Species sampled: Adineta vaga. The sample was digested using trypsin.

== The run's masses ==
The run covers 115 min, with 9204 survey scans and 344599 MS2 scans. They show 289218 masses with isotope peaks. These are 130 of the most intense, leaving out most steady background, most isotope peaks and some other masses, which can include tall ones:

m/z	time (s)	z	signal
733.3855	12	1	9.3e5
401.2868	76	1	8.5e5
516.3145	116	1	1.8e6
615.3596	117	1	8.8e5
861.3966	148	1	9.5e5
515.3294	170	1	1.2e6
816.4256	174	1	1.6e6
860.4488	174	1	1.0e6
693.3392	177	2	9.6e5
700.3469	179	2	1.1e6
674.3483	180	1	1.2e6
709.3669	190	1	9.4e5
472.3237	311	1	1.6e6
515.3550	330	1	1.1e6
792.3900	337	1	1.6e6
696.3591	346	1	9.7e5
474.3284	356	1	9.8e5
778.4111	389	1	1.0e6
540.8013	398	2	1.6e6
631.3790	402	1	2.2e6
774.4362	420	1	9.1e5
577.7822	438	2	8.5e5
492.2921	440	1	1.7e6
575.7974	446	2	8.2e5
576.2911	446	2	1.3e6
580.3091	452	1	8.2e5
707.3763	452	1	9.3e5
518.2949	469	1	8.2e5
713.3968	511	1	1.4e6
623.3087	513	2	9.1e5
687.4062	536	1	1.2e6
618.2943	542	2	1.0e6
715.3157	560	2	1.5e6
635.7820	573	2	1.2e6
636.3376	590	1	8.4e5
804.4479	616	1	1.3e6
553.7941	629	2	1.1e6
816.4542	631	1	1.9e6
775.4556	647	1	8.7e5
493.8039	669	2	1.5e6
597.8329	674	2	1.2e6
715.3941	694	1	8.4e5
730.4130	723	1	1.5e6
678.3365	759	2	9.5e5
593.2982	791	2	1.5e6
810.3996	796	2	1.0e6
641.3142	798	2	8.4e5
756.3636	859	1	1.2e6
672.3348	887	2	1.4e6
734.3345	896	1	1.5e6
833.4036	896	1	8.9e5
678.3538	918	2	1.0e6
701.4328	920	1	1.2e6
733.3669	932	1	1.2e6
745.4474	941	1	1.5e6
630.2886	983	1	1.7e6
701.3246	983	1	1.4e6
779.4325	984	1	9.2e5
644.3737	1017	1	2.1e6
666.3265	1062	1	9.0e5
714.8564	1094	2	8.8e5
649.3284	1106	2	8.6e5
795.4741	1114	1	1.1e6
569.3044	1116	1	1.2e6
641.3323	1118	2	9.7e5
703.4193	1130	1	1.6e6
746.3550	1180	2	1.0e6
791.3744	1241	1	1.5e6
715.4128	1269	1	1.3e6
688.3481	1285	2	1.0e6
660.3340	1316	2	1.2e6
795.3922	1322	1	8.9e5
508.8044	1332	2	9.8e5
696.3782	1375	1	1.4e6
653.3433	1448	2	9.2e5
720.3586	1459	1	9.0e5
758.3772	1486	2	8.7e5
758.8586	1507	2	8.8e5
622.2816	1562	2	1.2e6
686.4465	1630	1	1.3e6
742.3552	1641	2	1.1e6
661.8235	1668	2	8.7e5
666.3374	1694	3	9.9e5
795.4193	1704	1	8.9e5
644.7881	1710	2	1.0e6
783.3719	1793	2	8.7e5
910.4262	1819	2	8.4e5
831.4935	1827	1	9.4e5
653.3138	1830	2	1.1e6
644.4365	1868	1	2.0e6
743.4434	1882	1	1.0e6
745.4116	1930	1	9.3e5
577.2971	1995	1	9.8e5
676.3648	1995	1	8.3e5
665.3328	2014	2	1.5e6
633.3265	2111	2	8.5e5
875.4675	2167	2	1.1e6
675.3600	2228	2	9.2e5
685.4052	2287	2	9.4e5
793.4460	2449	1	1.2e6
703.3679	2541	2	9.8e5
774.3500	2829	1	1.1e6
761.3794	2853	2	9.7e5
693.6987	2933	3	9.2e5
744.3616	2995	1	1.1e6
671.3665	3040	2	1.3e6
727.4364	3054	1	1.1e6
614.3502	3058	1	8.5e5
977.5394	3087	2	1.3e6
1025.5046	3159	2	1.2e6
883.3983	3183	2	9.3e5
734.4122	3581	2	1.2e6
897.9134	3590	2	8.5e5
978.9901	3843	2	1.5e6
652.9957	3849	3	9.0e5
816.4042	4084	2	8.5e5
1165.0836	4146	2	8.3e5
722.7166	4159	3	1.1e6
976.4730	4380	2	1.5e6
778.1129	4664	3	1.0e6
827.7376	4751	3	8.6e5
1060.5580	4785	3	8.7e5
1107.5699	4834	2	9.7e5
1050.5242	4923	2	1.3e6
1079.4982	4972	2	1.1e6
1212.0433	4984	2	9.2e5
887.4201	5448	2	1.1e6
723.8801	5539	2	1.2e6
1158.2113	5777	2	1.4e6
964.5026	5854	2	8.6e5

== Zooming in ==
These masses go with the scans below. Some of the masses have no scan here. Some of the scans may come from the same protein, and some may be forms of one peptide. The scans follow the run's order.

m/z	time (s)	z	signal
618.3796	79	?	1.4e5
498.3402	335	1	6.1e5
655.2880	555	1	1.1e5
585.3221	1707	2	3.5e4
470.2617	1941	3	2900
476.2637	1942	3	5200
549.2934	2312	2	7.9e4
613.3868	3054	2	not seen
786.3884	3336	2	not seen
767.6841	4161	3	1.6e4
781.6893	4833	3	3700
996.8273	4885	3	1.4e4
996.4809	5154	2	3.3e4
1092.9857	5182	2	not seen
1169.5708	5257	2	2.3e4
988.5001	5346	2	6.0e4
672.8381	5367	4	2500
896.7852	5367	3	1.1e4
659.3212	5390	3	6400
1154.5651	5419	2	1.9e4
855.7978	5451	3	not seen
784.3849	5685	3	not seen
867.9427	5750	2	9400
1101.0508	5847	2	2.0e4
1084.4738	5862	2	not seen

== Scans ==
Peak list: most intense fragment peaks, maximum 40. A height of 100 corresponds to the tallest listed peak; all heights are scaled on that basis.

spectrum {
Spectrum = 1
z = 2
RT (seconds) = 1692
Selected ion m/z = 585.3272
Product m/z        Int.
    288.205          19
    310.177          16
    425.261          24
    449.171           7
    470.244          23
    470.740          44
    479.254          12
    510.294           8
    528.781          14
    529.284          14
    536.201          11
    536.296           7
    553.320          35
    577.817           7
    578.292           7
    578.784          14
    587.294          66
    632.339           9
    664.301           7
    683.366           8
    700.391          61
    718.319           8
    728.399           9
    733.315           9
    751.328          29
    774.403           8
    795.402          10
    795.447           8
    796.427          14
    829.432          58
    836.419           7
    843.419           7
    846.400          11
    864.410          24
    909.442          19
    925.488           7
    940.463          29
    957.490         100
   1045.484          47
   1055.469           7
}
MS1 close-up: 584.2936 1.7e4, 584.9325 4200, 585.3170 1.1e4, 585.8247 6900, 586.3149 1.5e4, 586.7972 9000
Assignment: LVQEFQHLR
Confidence: toss-up
Close rivals: IVQEFQHLR [toss-up]
These differ only by I and L, which have the same mass.
Protein: V-type proton ATPase subunit (EDS130_LOCUS18323, A0A814THT9, Adineta ricciae)
Marked peaks for the leading candidate: 288.21: y2; 425.26: y3; 470.24: y7-H2O++; 470.74: y7-NH3++; 479.25: y7++; 528.78: y8++; 529.28: y8++ M+1; 536.30: y4-NH3; 553.32: y4; 683.37: y5-NH3; 700.39: y5; 829.43: y6; 940.46: y7-NH3; 957.49: y7

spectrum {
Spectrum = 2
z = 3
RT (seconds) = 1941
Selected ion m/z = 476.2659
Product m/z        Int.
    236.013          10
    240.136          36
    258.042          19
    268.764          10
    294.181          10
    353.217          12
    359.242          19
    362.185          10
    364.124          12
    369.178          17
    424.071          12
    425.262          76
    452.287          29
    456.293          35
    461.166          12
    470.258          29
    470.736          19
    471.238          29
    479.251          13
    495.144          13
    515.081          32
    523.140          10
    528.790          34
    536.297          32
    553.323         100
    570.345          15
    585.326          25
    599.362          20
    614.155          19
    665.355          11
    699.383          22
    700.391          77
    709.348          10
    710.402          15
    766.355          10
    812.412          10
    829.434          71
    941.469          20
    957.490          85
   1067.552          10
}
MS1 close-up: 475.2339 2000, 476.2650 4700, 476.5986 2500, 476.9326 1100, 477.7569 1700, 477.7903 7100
Assignment: EKLVQEFQHLR
Confidence: likely
Close rivals: EKIVQEFQHLR [long shot]
These differ only by I and L, which have the same mass.
Protein: V-type proton ATPase subunit (EDS130_LOCUS18323, A0A814THT9, Adineta ricciae)
Marked peaks for the leading candidate: 240.14: b2-H2O; 353.22: b3-H2O; 425.26: y3; 452.29: b4-H2O; 470.26: prec-H2O+++; 470.74: y7-NH3++; 479.25: y7++; 528.79: y8++; 536.30: y4-NH3; 553.32: y4; 585.33: y9++; 700.39: y5; 812.41: y6-NH3; 829.43: y6; 957.49: y7

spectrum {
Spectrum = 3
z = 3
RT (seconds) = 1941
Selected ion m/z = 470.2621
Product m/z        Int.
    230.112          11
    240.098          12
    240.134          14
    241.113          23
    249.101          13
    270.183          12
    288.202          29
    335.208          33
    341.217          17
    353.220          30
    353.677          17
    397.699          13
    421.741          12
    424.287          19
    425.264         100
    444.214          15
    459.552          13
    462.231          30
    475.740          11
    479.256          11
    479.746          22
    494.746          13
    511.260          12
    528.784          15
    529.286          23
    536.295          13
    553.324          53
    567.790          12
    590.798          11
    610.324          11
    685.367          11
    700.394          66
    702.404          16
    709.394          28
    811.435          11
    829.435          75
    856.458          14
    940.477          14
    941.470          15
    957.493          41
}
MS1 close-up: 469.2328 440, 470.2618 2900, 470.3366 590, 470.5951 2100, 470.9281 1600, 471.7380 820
Assignment: [Glu->pyro-Glu]-EKLVQEFQHLR
Confidence: likely
Protein: V-type proton ATPase subunit (EDS130_LOCUS18323, A0A814THT9, Adineta ricciae), if the peptide is right
Marked peaks: 240.13: b2; 288.20: y2; 335.21: b3-H2O; 353.22: b3; 425.26: y3; 479.26: y7++; 528.78: y8++; 536.30: y4-NH3; 553.32: y4; 700.39: y5; 709.39: b6; 811.44: y6-H2O; 829.44: y6; 856.46: b7; 940.48: y7-NH3; 957.49: y7

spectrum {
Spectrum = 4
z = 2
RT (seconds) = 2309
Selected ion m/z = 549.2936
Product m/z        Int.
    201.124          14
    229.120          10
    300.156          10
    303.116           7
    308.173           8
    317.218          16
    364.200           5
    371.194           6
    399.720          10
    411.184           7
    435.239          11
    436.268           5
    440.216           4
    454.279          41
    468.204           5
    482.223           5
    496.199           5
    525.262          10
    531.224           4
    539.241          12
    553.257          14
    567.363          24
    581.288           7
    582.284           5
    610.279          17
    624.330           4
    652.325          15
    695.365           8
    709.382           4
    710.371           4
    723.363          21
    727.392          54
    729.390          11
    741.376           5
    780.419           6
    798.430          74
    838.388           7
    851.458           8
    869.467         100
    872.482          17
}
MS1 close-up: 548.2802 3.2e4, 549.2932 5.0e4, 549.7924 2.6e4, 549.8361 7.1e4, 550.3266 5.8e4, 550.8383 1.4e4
Assignment: no confident match

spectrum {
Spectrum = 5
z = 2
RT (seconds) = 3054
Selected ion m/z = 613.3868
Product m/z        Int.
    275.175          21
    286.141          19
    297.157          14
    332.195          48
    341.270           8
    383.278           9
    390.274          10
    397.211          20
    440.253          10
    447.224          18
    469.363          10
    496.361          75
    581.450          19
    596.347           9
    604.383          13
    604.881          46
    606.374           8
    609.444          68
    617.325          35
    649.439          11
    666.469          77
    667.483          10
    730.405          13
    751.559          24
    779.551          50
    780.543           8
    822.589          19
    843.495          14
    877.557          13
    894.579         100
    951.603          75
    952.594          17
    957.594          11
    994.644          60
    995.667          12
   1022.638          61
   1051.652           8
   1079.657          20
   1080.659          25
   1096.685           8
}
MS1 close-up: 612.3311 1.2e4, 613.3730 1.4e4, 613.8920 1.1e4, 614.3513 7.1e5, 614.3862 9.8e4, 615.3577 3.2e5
Assignment: RILILGLDGAGK
Confidence: near certain
Protein: ADP-ribosylation factor-like protein 1 (BJG266_LOCUS20385, A0A818W486, Adineta steineri)
Marked peaks: 275.18: y3; 286.14: internal GLD; 332.20: y4; 383.28: b3; 390.27: b7++; 447.22: y5; 496.36: b4; 581.45: a5; 604.38: prec-H2O++; 604.88: prec-NH3++; 609.44: b5; 617.33: y7; 649.44: b6-NH3; 666.47: b6; 730.41: y8; 751.56: a7; 779.55: b7; 843.50: y9; 877.56: b8-NH3; 894.58: b8; 951.60: b9; 994.64: a10; 1022.64: b10; 1051.65: y11-H2O; 1079.66: b11; 1080.66: b11 M+1

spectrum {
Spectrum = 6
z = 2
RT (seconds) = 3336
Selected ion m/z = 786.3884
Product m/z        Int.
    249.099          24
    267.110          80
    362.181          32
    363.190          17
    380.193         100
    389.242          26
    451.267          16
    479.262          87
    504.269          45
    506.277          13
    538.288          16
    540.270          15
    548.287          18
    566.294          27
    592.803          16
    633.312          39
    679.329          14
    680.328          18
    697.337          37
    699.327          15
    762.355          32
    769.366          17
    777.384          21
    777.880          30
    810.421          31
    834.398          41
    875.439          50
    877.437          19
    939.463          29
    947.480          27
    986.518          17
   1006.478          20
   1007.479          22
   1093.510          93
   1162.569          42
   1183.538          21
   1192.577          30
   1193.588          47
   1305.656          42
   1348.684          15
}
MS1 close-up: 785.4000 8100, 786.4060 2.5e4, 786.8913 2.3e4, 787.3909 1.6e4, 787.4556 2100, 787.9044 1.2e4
Assignment: HELVSMLEEDELK
Confidence: near certain
Protein: ADP-ribosylation factor-like protein 1 (BJG266_LOCUS20385, A0A818W486, Adineta steineri)
Marked peaks: 249.10: b2-H2O; 267.11: b2; 362.18: b3-H2O; 380.19: b3; 389.24: y3; 451.27: a4; 479.26: b4; 504.27: y4; 548.29: b5-H2O; 566.29: b5; 633.31: y5; 679.33: b6-H2O; 697.34: b6; 762.36: y6; 777.38: prec-H2O++; 777.88: prec-NH3++; 810.42: b7; 875.44: y7; 939.46: b8; 1006.48: y8; 1007.48: y8 M+1; 1093.51: y9; 1183.54: b10; 1192.58: y10; 1305.66: y11

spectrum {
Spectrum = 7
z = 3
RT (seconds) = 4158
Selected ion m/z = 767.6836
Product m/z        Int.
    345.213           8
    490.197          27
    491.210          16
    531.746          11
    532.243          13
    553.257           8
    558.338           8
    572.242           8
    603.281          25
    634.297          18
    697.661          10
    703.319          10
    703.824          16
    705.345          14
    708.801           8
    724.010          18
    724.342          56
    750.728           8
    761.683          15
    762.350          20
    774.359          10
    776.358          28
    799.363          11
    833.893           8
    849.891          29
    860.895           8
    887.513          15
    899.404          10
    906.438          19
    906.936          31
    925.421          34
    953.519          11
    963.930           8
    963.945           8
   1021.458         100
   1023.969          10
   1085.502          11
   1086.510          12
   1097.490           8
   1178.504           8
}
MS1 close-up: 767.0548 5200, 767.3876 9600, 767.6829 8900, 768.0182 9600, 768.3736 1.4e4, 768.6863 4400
Assignment: MKDDLFFNLDHGYAEGLC[Carbamidomethyl]R
Confidence: near certain
Protein: V-type proton ATPase subunit (EDS130_LOCUS18323, A0A814THT9, Adineta ricciae)
Marked peaks: 490.20: b4; 531.75: y9++; 532.24: y9++ M+1; 603.28: b5; 634.30: y5; 705.35: y6; 724.01: y18+++; 761.68: prec-H2O+++; 776.36: y13++; 849.89: y14++; 906.44: y15++; 906.94: y15++ M+1; 925.42: y8; 963.95: y16++; 1021.46: y17++; 1085.50: y18++

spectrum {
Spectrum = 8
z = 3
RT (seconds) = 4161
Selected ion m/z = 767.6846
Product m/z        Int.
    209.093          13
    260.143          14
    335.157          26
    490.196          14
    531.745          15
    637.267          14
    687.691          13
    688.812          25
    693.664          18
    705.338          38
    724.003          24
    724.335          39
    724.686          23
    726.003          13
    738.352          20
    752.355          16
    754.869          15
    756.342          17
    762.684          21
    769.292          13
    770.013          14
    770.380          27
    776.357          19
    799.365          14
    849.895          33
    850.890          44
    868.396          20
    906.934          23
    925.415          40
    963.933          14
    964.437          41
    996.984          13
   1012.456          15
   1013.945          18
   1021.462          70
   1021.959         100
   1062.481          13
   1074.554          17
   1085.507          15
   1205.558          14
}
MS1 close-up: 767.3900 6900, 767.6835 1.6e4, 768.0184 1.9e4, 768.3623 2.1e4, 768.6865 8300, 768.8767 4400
The same precursor as scan 7 and at about the same time. Shared peaks include that scan's y8, y9++, y13++, y14++, y16++, y17++, y18++ and y18+++.
Assignment: MKDDLFFNLDHGYAEGLC[Carbamidomethyl]R
Confidence: near certain
Protein: V-type proton ATPase subunit (EDS130_LOCUS18323, A0A814THT9, Adineta ricciae)
Marked peaks: 260.14: b2; 490.20: b4; 531.75: y9++; 688.81: b11++; 705.34: y6; 724.00: y18+++; 724.34: y18+++ M+1; 776.36: y13++; 849.90: y14++; 868.40: y7; 925.42: y8; 963.93: y16++; 1012.46: y17-H2O++; 1021.46: y17++; 1021.96: y17++ M+1; 1062.48: y9; 1085.51: y18++

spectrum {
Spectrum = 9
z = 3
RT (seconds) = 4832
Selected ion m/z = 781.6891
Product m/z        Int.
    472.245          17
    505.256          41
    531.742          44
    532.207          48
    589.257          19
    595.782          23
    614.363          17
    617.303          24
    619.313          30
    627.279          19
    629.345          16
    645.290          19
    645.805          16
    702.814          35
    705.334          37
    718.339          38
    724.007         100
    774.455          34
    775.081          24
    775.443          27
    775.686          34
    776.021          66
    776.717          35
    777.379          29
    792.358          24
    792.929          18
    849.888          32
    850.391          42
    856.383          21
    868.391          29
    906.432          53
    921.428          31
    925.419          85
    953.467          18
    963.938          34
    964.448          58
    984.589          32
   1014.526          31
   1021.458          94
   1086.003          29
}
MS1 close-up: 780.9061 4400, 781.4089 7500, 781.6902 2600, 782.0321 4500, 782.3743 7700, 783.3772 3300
Relative to scan 8, this peptide measures about 42.01 Da heavier. Recurring here: that scan's y6, y7, y8, y9++, y14++, y16++, y17++ and y18+++. Moved by the same mass: that scan's b4 to 532.21.
Assignment: [Acetyl]-MKDDLFFNLDHGYAEGLC[Carbamidomethyl]R
Confidence: near certain
Protein: V-type proton ATPase subunit (EDS130_LOCUS18323, A0A814THT9, Adineta ricciae)
Marked peaks: 505.26: y4; 531.74: y9++; 532.21: b4; 589.26: y10++; 627.28: b5-H2O; 645.29: b5; 702.81: y12++; 705.33: y6; 724.01: y18+++; 775.69: prec-H2O+++; 776.02: prec-NH3+++; 792.36: b6; 849.89: y14++; 850.39: y7-H2O; 868.39: y7; 906.43: y15++; 925.42: y8; 963.94: y16++; 964.45: y16++ M+1; 1021.46: y17++

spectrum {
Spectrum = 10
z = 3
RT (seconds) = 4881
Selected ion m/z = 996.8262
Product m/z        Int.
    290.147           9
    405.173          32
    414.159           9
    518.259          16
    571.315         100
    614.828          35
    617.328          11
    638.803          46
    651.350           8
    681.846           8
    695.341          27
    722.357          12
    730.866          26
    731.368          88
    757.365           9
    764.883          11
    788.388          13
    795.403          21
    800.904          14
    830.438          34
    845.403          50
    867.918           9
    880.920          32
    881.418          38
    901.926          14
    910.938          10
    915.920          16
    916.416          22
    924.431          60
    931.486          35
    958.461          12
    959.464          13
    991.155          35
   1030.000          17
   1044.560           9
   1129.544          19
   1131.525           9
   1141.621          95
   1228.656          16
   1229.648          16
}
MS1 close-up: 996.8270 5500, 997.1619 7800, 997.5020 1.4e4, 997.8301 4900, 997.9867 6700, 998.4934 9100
Assignment: LHLQSTDYGNFLANDASPLTVNVIDDR
Confidence: near certain
Protein: V-type proton ATPase subunit (EDS130_LOCUS18323, A0A814THT9, Adineta ricciae)
Marked peaks: 290.15: y2; 405.17: y3; 518.26: y4; 571.32: y10++; 614.83: y11++; 617.33: y5; 638.80: b11++; 695.34: b12++; 722.36: b13-NH3++; 730.87: b13++; 731.37: y6; 764.88: y14++; 795.40: b7; 830.44: y7; 845.40: b15++; 880.92: b16++; 881.42: b16++ M+1; 915.92: b17-NH3++; 916.42: b17-NH3++ M+1; 924.43: b17++; 931.49: y8; 958.46: b8; 959.46: b8 M+1; 991.16: prec-NH3+++; 1044.56: y9; 1129.54: b10; 1141.62: y10; 1228.66: y11

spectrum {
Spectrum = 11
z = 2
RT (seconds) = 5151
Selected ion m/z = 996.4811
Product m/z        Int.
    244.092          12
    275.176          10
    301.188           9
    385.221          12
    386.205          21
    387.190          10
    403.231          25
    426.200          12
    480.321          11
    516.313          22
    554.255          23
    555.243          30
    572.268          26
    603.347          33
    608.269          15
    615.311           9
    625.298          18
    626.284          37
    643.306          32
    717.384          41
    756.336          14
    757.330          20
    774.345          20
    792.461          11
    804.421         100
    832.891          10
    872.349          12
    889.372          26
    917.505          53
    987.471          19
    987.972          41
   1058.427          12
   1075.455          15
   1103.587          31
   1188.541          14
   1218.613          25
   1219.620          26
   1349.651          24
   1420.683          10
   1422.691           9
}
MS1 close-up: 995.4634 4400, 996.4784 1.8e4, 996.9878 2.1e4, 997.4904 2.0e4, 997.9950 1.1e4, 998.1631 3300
Assignment: GTGLNEAMDW[Oxidation]LANSLQQK
Confidence: near certain
Protein: ADP-ribosylation factor-like protein 1 (BJG266_LOCUS20385, A0A818W486, Adineta steineri)
Marked peaks: 244.09: internal NE; 385.22: y3-H2O; 386.21: y3-NH3; 403.23: y3; 426.20: b5-NH3; 516.31: y4; 554.26: b6-H2O; 555.24: b6-NH3; 572.27: b6; 603.35: y5; 615.31: a7; 625.30: b7-H2O; 626.28: b7-NH3; 643.31: b7; 717.38: y6; 756.34: b8-H2O; 774.35: b8; 872.35: b9-NH3; 889.37: b9; 987.47: prec-H2O++; 987.97: prec-NH3++; 1103.59: y9; 1218.61: y10; 1219.62: y10 M+1; 1349.65: y11; 1420.68: y12

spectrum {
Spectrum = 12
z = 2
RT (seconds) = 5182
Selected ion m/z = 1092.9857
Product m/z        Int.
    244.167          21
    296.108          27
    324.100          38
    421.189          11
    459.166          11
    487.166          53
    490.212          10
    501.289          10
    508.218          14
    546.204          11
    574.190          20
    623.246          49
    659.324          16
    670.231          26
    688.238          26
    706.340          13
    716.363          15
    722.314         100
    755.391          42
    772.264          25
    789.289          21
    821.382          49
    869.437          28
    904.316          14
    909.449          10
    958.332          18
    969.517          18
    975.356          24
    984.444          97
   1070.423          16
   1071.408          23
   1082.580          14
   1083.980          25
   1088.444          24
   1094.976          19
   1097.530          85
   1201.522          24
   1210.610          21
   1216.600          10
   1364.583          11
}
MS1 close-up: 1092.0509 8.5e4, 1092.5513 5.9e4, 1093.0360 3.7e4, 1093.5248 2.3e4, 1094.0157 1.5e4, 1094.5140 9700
Assignment: C[Carbamidomethyl]YYSNTDAIIYVVDSMDR
Confidence: near certain
Protein: ADP-ribosylation factor-like protein 1 (BJG266_LOCUS20385, A0A818W486, Adineta steineri)
Marked peaks: 296.11: a2; 324.10: b2; 421.19: y3; 459.17: a3; 487.17: b3; 490.21: y4-H2O; 508.22: y4; 546.20: a4; 574.19: b4; 623.25: y5; 670.23: b5-H2O; 688.24: b5; 722.31: y6; 772.26: b6-NH3; 789.29: b6; 821.38: y7; 904.32: b7; 958.33: b8-NH3; 975.36: b8; 984.44: y8; 1070.42: b9-H2O; 1071.41: b9-NH3; 1083.98: prec-H2O++; 1088.44: b9; 1097.53: y9; 1201.52: b10; 1210.61: y10; 1364.58: b11

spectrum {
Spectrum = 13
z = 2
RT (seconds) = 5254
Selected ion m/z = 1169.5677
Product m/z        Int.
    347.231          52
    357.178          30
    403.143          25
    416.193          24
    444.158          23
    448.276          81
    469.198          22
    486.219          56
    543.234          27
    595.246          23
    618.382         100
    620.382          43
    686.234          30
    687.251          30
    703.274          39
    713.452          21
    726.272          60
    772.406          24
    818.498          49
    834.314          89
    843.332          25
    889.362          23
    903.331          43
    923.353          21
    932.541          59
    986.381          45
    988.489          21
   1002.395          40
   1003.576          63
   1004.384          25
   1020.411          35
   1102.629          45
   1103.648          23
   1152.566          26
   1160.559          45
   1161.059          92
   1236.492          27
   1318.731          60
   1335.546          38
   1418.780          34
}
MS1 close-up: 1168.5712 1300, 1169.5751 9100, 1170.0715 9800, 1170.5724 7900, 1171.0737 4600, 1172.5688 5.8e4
Assignment: QDLEGC[Carbamidomethyl]MSVSEVANSLGLTSLK
Confidence: toss-up
Close rivals: QDLEGC[Carbamidomethyl]MSVSEVANSIGLTSLK [toss-up]
These differ only by I and L, which have the same mass.
Protein: a variant or close relative of ADP-ribosylation factor-like protein 1 (BJG266_LOCUS20385, A0A818W486, Adineta steineri)
Marked peaks for the leading candidate: 347.23: y3; 357.18: b3; 448.28: y4; 469.20: b4-NH3; 486.22: b4; 543.23: b5; 618.38: y6; 686.23: b6-NH3; 703.27: b6; 713.45: y7-H2O; 818.50: y8; 834.31: b7; 903.33: b8-H2O; 932.54: y9; 1002.40: b9-H2O; 1003.58: y10; 1020.41: b9; 1102.63: y11; 1160.56: prec-H2O++; 1161.06: prec-NH3++; 1236.49: b11; 1318.73: y13; 1335.55: b12

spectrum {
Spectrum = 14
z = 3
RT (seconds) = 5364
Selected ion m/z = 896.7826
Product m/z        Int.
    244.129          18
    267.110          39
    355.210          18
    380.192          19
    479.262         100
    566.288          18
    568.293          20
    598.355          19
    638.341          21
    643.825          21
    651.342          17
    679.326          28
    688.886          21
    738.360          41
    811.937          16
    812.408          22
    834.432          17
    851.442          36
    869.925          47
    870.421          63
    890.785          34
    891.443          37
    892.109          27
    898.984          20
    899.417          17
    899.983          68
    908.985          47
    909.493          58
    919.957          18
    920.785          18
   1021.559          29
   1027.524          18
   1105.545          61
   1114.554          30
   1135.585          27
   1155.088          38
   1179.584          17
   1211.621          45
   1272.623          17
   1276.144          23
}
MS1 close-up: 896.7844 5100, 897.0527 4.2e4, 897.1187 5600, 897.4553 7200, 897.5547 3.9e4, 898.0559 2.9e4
Against scan 6, the neutral mass is about 1116.56 Da heavier. Recurring here: scan 6's b2, b3, b4 and b5.
Assignment: HELVSMLEEDELKNAVLC[Carbamidomethyl]VFANK
Confidence: near certain
Protein: ADP-ribosylation factor-like protein 1 (BJG266_LOCUS20385, A0A818W486, Adineta steineri)
Marked peaks: 244.13: y2-NH3; 267.11: b2; 380.19: b3; 479.26: b4; 566.29: b5; 568.29: y10++; 679.33: b6-H2O; 688.89: y12++; 738.36: y6; 834.43: y7-NH3; 851.44: y7; 869.93: b15++; 870.42: b15++ M+1; 890.79: prec-H2O+++; 1021.56: y9; 1105.55: b19++; 1135.59: y10; 1155.09: y20++; 1211.62: y21++; 1276.14: y22++

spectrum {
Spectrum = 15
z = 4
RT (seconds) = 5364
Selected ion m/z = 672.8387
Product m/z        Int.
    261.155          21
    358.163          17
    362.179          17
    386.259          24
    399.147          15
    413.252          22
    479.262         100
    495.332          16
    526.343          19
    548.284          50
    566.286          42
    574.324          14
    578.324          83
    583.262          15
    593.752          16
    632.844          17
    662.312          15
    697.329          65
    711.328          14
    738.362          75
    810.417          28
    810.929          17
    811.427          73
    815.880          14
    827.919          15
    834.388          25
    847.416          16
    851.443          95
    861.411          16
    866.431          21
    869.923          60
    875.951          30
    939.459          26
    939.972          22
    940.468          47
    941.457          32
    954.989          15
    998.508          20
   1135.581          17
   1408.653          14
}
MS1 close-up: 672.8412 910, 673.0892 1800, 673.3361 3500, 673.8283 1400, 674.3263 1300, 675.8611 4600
Same neutral mass as scan 14, in a different charge state and at about the same time. Recurring here: scan 14's b4, b5, b15++, y6, y7 and y10.
Assignment: HELVSMLEEDELKNAVLC[Carbamidomethyl]VFANK
Confidence: near certain
Protein: ADP-ribosylation factor-like protein 1 (BJG266_LOCUS20385, A0A818W486, Adineta steineri)
Marked peaks: 261.16: y2; 358.16: internal DEL; 362.18: b3-H2O; 413.25: internal KNAV; 479.26: b4; 548.28: b5-H2O; 566.29: b5; 578.32: y5; 583.26: b10-H2O++; 697.33: b6; 738.36: y6; 810.42: b7; 810.93: y14++; 834.39: b14++; 851.44: y7; 861.41: b15-NH3++; 866.43: y15-H2O++; 869.92: b15++; 939.46: b8; 939.97: y16++; 940.47: y16++ M+1; 1135.58: y10

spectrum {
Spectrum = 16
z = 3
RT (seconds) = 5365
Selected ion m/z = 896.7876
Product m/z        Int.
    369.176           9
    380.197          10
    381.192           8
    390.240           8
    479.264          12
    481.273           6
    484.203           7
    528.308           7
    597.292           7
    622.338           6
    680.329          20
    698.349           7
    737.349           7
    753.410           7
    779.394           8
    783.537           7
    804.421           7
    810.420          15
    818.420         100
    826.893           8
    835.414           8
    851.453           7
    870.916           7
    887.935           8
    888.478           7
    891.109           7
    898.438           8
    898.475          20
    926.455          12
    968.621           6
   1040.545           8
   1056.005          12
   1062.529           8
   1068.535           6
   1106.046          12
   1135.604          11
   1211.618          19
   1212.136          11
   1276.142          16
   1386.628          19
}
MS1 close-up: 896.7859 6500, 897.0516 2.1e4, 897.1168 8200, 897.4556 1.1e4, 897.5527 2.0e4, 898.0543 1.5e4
Same precursor as scan 14 and at about the same time. Shared peaks include that scan's b3, b4, y7, y10, y21++ and y22++.
Assignment: HELVSMLEEDELKNAVLC[Carbamidomethyl]VFANK
Confidence: very likely
Protein: ADP-ribosylation factor-like protein 1 (BJG266_LOCUS20385, A0A818W486, Adineta steineri)
Marked peaks: 380.20: b3; 479.26: b4; 753.41: y13++; 810.42: b7; 851.45: y7; 891.11: prec-NH3+++; 1056.01: b18++; 1135.60: y10; 1211.62: y21++; 1276.14: y22++

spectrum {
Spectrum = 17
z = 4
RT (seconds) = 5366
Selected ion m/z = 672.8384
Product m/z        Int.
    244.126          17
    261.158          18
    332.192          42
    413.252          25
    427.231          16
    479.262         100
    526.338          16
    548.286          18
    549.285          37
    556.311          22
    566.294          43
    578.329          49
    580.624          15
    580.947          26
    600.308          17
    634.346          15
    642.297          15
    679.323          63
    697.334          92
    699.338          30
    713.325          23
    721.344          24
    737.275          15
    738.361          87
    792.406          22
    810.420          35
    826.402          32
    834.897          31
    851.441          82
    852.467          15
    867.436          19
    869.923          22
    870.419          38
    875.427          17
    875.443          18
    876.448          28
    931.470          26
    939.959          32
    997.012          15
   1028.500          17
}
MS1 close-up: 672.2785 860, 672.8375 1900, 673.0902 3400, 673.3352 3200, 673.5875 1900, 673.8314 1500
Same precursor as scan 15 and at about the same time. Shared peaks include that scan's b6, b7, b15++, y2, y5, y6, y7 and y16++.
Assignment: HELVSMLEEDELKNAVLC[Carbamidomethyl]VFANK
Confidence: near certain
Protein: ADP-ribosylation factor-like protein 1 (BJG266_LOCUS20385, A0A818W486, Adineta steineri)
Marked peaks: 244.13: y2-NH3; 261.16: y2; 332.19: y3; 413.25: internal KNAV; 479.26: b4; 548.29: b5-H2O; 566.29: b5; 578.33: y5; 679.32: b6-H2O; 697.33: b6; 713.33: b12++; 721.34: y6-NH3; 738.36: y6; 792.41: b7-H2O; 810.42: b7; 851.44: y7; 869.92: b15++; 870.42: b15++ M+1; 875.44: y15++; 931.47: y16-NH3++; 939.96: y16++

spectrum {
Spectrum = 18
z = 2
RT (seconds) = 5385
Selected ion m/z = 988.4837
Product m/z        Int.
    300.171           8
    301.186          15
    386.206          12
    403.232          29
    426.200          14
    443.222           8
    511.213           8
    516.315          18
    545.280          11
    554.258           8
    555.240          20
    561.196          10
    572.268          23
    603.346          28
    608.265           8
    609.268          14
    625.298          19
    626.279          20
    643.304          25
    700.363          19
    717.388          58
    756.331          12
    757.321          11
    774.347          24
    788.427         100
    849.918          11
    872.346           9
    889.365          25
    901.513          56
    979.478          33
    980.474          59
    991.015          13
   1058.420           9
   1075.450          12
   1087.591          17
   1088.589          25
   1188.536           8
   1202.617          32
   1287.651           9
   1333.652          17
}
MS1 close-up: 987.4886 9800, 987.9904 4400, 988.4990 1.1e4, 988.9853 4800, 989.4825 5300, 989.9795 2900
Compared with scan 11, this peptide measures about 15.99 Da lighter. Recurring here: scan 11's b6, b7, b8, b9, y3, y4, y5 and y6. Moved by the same mass: scan 11's y9 to 1087.59, y10 to 1202.62, y11 to 1333.65.
Assignment: GTGLNEAMDWLANSLQQK
Confidence: near certain
Protein: ADP-ribosylation factor-like protein 1 (BJG266_LOCUS20385, A0A818W486, Adineta steineri)
Marked peaks: 300.17: internal WL; 386.21: y3-NH3; 403.23: y3; 426.20: b5-NH3; 443.22: b5; 516.32: y4; 554.26: b6-H2O; 555.24: b6-NH3; 572.27: b6; 603.35: y5; 625.30: b7-H2O; 626.28: b7-NH3; 643.30: b7; 700.36: y6-NH3; 717.39: y6; 756.33: b8-H2O; 757.32: b8-NH3; 774.35: b8; 788.43: y7; 872.35: b9-NH3; 889.37: b9; 901.51: y8; 979.48: prec-H2O++; 1058.42: b10-NH3; 1075.45: b10; 1087.59: y9; 1188.54: b11; 1202.62: y10; 1333.65: y11

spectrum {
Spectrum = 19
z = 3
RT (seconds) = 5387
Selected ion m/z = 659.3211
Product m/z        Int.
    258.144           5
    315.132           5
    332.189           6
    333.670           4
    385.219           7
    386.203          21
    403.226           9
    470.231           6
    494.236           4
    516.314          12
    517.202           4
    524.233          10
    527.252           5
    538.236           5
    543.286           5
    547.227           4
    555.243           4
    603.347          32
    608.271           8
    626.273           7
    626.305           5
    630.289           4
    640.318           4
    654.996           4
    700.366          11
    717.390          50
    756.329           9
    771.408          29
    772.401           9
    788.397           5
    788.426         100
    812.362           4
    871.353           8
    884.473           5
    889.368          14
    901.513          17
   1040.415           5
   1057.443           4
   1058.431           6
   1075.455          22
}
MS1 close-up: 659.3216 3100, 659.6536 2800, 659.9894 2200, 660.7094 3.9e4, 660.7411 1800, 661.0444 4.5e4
Same neutral mass as scan 18, at another charge and at about the same time. Shared peaks include scan 18's b9, b10, y3, y4, y5, y6, y7 and y8.
Assignment: GTGLNEAMDWLANSLQQK
Confidence: very likely
Protein: ADP-ribosylation factor-like protein 1 (BJG266_LOCUS20385, A0A818W486, Adineta steineri)
Marked peaks: 258.14: y2-NH3; 315.13: internal NEA; 385.22: y3-H2O; 386.20: y3-NH3; 403.23: y3; 516.31: y4; 555.24: b6-NH3; 603.35: y5; 626.27: b7-NH3; 640.32: y17+++; 700.37: y6-NH3; 717.39: y6; 756.33: b8-H2O; 771.41: y7-NH3; 788.43: y7; 871.35: b9-H2O; 884.47: y8-NH3; 889.37: b9; 901.51: y8; 1057.44: b10-H2O; 1058.43: b10-NH3; 1075.46: b10

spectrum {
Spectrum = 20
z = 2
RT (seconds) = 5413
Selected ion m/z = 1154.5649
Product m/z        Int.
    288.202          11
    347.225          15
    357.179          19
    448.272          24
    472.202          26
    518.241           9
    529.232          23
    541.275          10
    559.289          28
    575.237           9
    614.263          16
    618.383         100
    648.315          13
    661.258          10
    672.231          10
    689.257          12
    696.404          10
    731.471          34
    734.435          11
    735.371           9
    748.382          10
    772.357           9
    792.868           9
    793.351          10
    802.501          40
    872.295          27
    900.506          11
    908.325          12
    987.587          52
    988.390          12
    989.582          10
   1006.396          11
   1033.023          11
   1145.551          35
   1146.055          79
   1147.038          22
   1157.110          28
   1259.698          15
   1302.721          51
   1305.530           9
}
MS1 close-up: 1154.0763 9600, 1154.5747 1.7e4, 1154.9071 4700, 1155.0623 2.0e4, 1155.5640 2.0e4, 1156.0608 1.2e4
Assignment: QDLDGC[Carbamidomethyl]MSVSEVANALGLTSLK
Confidence: near certain
Protein: a variant or close relative of ADP-ribosylation factor-like protein 1 (BJG266_LOCUS20385, A0A818W486, Adineta steineri)
Marked peaks: 347.23: y3; 357.18: b3; 448.27: y4; 472.20: b4; 529.23: b5; 618.38: y6; 661.26: a6; 672.23: b6-NH3; 689.26: b6; 731.47: y7; 802.50: y8; 987.59: y10; 988.39: b9-H2O; 1006.40: b9; 1033.02: y20++; 1145.55: prec-H2O++; 1146.06: prec-NH3++; 1302.72: y13

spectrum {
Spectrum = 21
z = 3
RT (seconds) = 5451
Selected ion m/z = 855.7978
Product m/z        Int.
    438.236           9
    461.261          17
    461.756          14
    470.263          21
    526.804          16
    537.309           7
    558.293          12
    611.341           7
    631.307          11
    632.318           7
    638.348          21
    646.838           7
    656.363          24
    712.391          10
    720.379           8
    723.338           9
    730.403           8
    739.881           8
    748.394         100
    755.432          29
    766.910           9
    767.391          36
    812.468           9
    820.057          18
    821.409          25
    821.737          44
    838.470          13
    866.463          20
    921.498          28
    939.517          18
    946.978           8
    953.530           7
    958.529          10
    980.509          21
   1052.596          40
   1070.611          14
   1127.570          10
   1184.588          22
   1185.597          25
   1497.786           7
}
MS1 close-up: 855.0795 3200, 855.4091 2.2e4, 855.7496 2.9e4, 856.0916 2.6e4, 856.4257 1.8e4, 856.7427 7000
Assignment: LQVSEVVTTIPTIGFNVETVQYK
Confidence: near certain
Protein: ADP-ribosylation factor-like protein 1 (BJG266_LOCUS20385, A0A818W486, Adineta steineri)
Marked peaks: 438.24: y3; 537.31: y4; 638.35: y5; 656.36: b6; 739.88: y13-NH3++; 748.39: y13++; 755.43: b7; 767.39: y6; 838.47: b8-H2O; 866.46: y7; 939.52: b9-H2O; 980.51: y8; 1052.60: b10-H2O; 1070.61: b10; 1127.57: y9; 1184.59: y10; 1185.60: y10 M+1

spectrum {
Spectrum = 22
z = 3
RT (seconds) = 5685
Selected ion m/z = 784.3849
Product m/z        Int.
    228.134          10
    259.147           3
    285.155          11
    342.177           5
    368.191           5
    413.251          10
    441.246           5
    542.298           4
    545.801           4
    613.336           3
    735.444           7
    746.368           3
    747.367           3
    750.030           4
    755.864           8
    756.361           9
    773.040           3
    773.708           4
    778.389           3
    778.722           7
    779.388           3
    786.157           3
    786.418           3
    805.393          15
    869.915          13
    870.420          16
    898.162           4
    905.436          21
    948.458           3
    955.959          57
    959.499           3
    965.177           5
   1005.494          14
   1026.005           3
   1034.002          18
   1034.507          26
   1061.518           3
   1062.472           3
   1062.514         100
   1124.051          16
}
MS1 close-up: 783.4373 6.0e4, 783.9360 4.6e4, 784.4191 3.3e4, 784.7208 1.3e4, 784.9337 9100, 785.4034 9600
Assignment: NLGGVTAEVMC[Carbamidomethyl]EILAFEADRR
Confidence: near certain
Protein: a variant or close relative of V-type proton ATPase subunit (EDS130_LOCUS18323, A0A814THT9, Adineta ricciae)
Marked peaks: 228.13: b2; 259.15: y4++; 285.16: b3; 342.18: b4; 413.25: a5; 441.25: b5; 542.30: b6; 545.80: y9++; 613.34: b7; 755.86: y12++; 756.36: y12++ M+1; 778.39: prec-H2O+++; 805.39: y13++; 869.92: y14++; 870.42: y14++ M+1; 905.44: y15++; 955.96: y16++; 959.50: y8-H2O; 1005.49: y17++; 1034.00: y18++; 1034.51: y18++ M+1; 1062.51: y19++

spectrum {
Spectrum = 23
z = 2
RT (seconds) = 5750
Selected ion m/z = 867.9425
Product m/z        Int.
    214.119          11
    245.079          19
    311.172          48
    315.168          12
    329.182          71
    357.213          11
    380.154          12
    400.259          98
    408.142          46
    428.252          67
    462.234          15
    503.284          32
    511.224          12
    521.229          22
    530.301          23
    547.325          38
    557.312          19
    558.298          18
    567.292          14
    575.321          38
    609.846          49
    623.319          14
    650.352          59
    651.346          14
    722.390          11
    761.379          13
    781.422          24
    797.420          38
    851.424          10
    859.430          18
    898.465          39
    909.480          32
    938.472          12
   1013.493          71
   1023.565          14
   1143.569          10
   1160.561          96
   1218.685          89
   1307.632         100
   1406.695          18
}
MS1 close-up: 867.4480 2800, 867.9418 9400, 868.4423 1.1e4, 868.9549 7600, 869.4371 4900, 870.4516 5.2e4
Assignment: LTNVFFDTFFNLEK
Confidence: near certain
Protein: EF-hand domain-containing protein (XAT740_LOCUS6930, A0A813Y288, Adineta ricciae)
Marked peaks: 214.12: internal NV; 311.17: b3-H2O; 315.17: internal TNV; 329.18: b3; 400.26: a4; 428.25: b4; 462.23: internal TNVF; 503.28: y4; 547.33: a5; 557.31: b5-H2O; 558.30: b5-NH3; 575.32: b5; 650.35: y5; 722.39: b6; 797.42: y6; 859.43: prec-NH3++; 898.47: y7; 938.47: b8; 1013.49: y8; 1160.56: y9; 1307.63: y10; 1406.70: y11

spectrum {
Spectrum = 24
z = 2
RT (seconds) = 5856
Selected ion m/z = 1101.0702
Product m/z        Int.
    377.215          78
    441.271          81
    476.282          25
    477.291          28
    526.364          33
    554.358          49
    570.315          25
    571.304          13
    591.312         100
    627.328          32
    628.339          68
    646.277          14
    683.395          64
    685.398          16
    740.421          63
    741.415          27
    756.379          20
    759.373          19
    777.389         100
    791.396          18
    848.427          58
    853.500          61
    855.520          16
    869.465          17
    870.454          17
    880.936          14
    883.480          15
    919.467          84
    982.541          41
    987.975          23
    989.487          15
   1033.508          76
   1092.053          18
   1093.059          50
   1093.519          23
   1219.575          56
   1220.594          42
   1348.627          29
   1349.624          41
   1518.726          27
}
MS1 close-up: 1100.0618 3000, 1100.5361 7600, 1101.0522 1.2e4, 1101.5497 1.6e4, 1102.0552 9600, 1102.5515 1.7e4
Assignment: HFLTALAVC[Carbamidomethyl]NTSFIVHQDK
Confidence: long shot
Protein: Phospholipid-transporting ATPase (VCS650_LOCUS15413, A0A814HRX3, Adineta steineri), if the peptide is right
Marked peaks: 570.32: b5; 683.40: b6; 853.50: b8; 869.47: y7-NH3; 1092.05: prec-H2O++; 1348.63: y11; 1349.62: y11 M+1; 1518.73: y13

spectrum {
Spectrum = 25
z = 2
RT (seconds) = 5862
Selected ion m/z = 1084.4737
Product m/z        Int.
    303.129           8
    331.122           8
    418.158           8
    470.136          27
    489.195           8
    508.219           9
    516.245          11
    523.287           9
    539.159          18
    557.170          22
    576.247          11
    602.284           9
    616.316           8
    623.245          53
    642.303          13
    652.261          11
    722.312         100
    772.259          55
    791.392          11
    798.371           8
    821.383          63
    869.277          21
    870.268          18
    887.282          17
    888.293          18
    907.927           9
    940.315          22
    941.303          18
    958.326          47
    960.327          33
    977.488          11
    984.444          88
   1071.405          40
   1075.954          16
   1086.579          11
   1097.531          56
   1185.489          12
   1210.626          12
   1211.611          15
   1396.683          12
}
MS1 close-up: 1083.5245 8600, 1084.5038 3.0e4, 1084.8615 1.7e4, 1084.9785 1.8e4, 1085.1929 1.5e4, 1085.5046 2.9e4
Against scan 12, the neutral mass is about 17.02 Da lighter. Shared peaks include scan 12's y4, y5, y6, y7, y8, y9 and y10. Moved by the same mass: scan 12's b3 to 470.14, b4 to 557.17, b6 to 772.26, b7 to 887.28, b8 to 958.33.
Assignment: C[Pyro-carbamidomethyl]YYSNTDAIIYVVDSMDR
Confidence: likely
Protein: ADP-ribosylation factor-like protein 1 (BJG266_LOCUS20385, A0A818W486, Adineta steineri), if the peptide is right
Marked peaks: 303.13: internal SNT; 331.12: internal NTD; 418.16: internal SNTD; 470.14: b3; 508.22: y4; 539.16: b4-H2O; 557.17: b4; 623.25: y5; 722.31: y6; 772.26: b6; 821.38: y7; 869.28: b7-H2O; 870.27: b7-NH3; 887.28: b7; 888.29: b7 M+1; 940.32: b8-H2O; 941.30: b8-NH3; 958.33: b8; 984.44: y8; 1071.41: b9; 1075.95: prec-NH3++; 1097.53: y9; 1210.63: y10; 1396.68: y12

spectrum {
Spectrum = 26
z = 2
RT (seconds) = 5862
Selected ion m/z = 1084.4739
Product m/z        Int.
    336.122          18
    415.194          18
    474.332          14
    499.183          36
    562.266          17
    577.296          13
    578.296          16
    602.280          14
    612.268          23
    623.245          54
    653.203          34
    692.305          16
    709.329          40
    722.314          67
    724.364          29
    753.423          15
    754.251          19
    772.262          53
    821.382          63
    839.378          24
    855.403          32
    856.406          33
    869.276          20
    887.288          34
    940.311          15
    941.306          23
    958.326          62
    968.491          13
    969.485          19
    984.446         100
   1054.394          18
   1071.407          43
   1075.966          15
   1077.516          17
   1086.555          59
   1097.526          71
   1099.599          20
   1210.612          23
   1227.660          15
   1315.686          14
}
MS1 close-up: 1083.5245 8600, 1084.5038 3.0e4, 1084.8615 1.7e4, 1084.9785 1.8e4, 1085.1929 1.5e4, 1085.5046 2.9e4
Assignment: C[Pyro-carbamidomethyl]YYSNTDAIIYVVDSMDR
Confidence: long shot
Protein: ADP-ribosylation factor-like protein 1 (BJG266_LOCUS20385, A0A818W486, Adineta steineri), if the peptide is right
Marked peaks: 623.25: y5; 653.20: b5-H2O; 722.31: y6; 754.25: b6-H2O; 772.26: b6; 821.38: y7; 869.28: b7-H2O; 887.29: b7; 940.31: b8-H2O; 941.31: b8-NH3; 958.33: b8; 984.45: y8; 1071.41: b9; 1075.97: prec-NH3++; 1097.53: y9; 1210.61: y10

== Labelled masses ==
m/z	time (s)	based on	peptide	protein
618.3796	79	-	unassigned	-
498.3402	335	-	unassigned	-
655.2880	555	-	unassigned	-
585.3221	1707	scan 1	LVQEFQHLR (I or L uncertain)	V-type proton ATPase subunit (A0A814THT9)
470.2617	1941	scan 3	[Glu->pyro-Glu]-EKLVQEFQHLR (uncertain)	V-type proton ATPase subunit (A0A814THT9), if the peptide is right
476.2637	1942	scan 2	EKLVQEFQHLR (I or L uncertain)	V-type proton ATPase subunit (A0A814THT9)
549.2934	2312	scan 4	unassigned	-
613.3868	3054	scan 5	RILILGLDGAGK	ADP-ribosylation factor-like protein 1 (A0A818W486)
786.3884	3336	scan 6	HELVSMLEEDELK	ADP-ribosylation factor-like protein 1 (A0A818W486)
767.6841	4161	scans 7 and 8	MKDDLFFNLDHGYAEGLC[Carbamidomethyl]R	V-type proton ATPase subunit (A0A814THT9)
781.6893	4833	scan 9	[Acetyl]-MKDDLFFNLDHGYAEGLC[Carbamidomethyl]R	V-type proton ATPase subunit (A0A814THT9)
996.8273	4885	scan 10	LHLQSTDYGNFLANDASPLTVNVIDDR	V-type proton ATPase subunit (A0A814THT9)
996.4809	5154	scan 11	GTGLNEAMDW[Oxidation]LANSLQQK	ADP-ribosylation factor-like protein 1 (A0A818W486)
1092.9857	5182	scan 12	C[Carbamidomethyl]YYSNTDAIIYVVDSMDR	ADP-ribosylation factor-like protein 1 (A0A818W486)
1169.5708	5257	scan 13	QDLEGC[Carbamidomethyl]MSVSEVANSLGLTSLK (I or L uncertain)	a variant or close relative of ADP-ribosylation factor-like protein 1 (A0A818W486)
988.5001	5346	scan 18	GTGLNEAMDWLANSLQQK	ADP-ribosylation factor-like protein 1 (A0A818W486)
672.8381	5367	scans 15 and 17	HELVSMLEEDELKNAVLC[Carbamidomethyl]VFANK	ADP-ribosylation factor-like protein 1 (A0A818W486)
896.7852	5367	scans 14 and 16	HELVSMLEEDELKNAVLC[Carbamidomethyl]VFANK	ADP-ribosylation factor-like protein 1 (A0A818W486)
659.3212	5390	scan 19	GTGLNEAMDWLANSLQQK	ADP-ribosylation factor-like protein 1 (A0A818W486)
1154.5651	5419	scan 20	QDLDGC[Carbamidomethyl]MSVSEVANALGLTSLK	a variant or close relative of ADP-ribosylation factor-like protein 1 (A0A818W486)
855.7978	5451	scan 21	LQVSEVVTTIPTIGFNVETVQYK	ADP-ribosylation factor-like protein 1 (A0A818W486)
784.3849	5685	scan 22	NLGGVTAEVMC[Carbamidomethyl]EILAFEADRR	a variant or close relative of V-type proton ATPase subunit (A0A814THT9)
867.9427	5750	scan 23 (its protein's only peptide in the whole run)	LTNVFFDTFFNLEK	EF-hand domain-containing protein (A0A813Y288) (rests on one peptide)
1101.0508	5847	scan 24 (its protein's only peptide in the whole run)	HFLTALAVC[Carbamidomethyl]NTSFIVHQDK (only a guess)	Phospholipid-transporting ATPase (A0A814HRX3), if the peptide is right (rests on one peptide)
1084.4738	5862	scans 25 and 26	C[Pyro-carbamidomethyl]YYSNTDAIIYVVDSMDR (uncertain)	ADP-ribosylation factor-like protein 1 (A0A818W486), if the peptide is right

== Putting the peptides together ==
- Scans 1, 2, 7, 8, 9, 10 and 22: 5 peptides of V-type proton ATPase subunit (EDS130_LOCUS18323, A0A814THT9, Adineta ricciae) or of its close relatives. Scan 3 may belong here too.
- Scans 5, 6, 11, 12, 13, 14, 15, 16, 17, 18, 19, 20 and 21: 8 peptides of ADP-ribosylation factor-like protein 1 (BJG266_LOCUS20385, A0A818W486, Adineta steineri) or of its close relatives. Scans 25 and 26 may belong here too.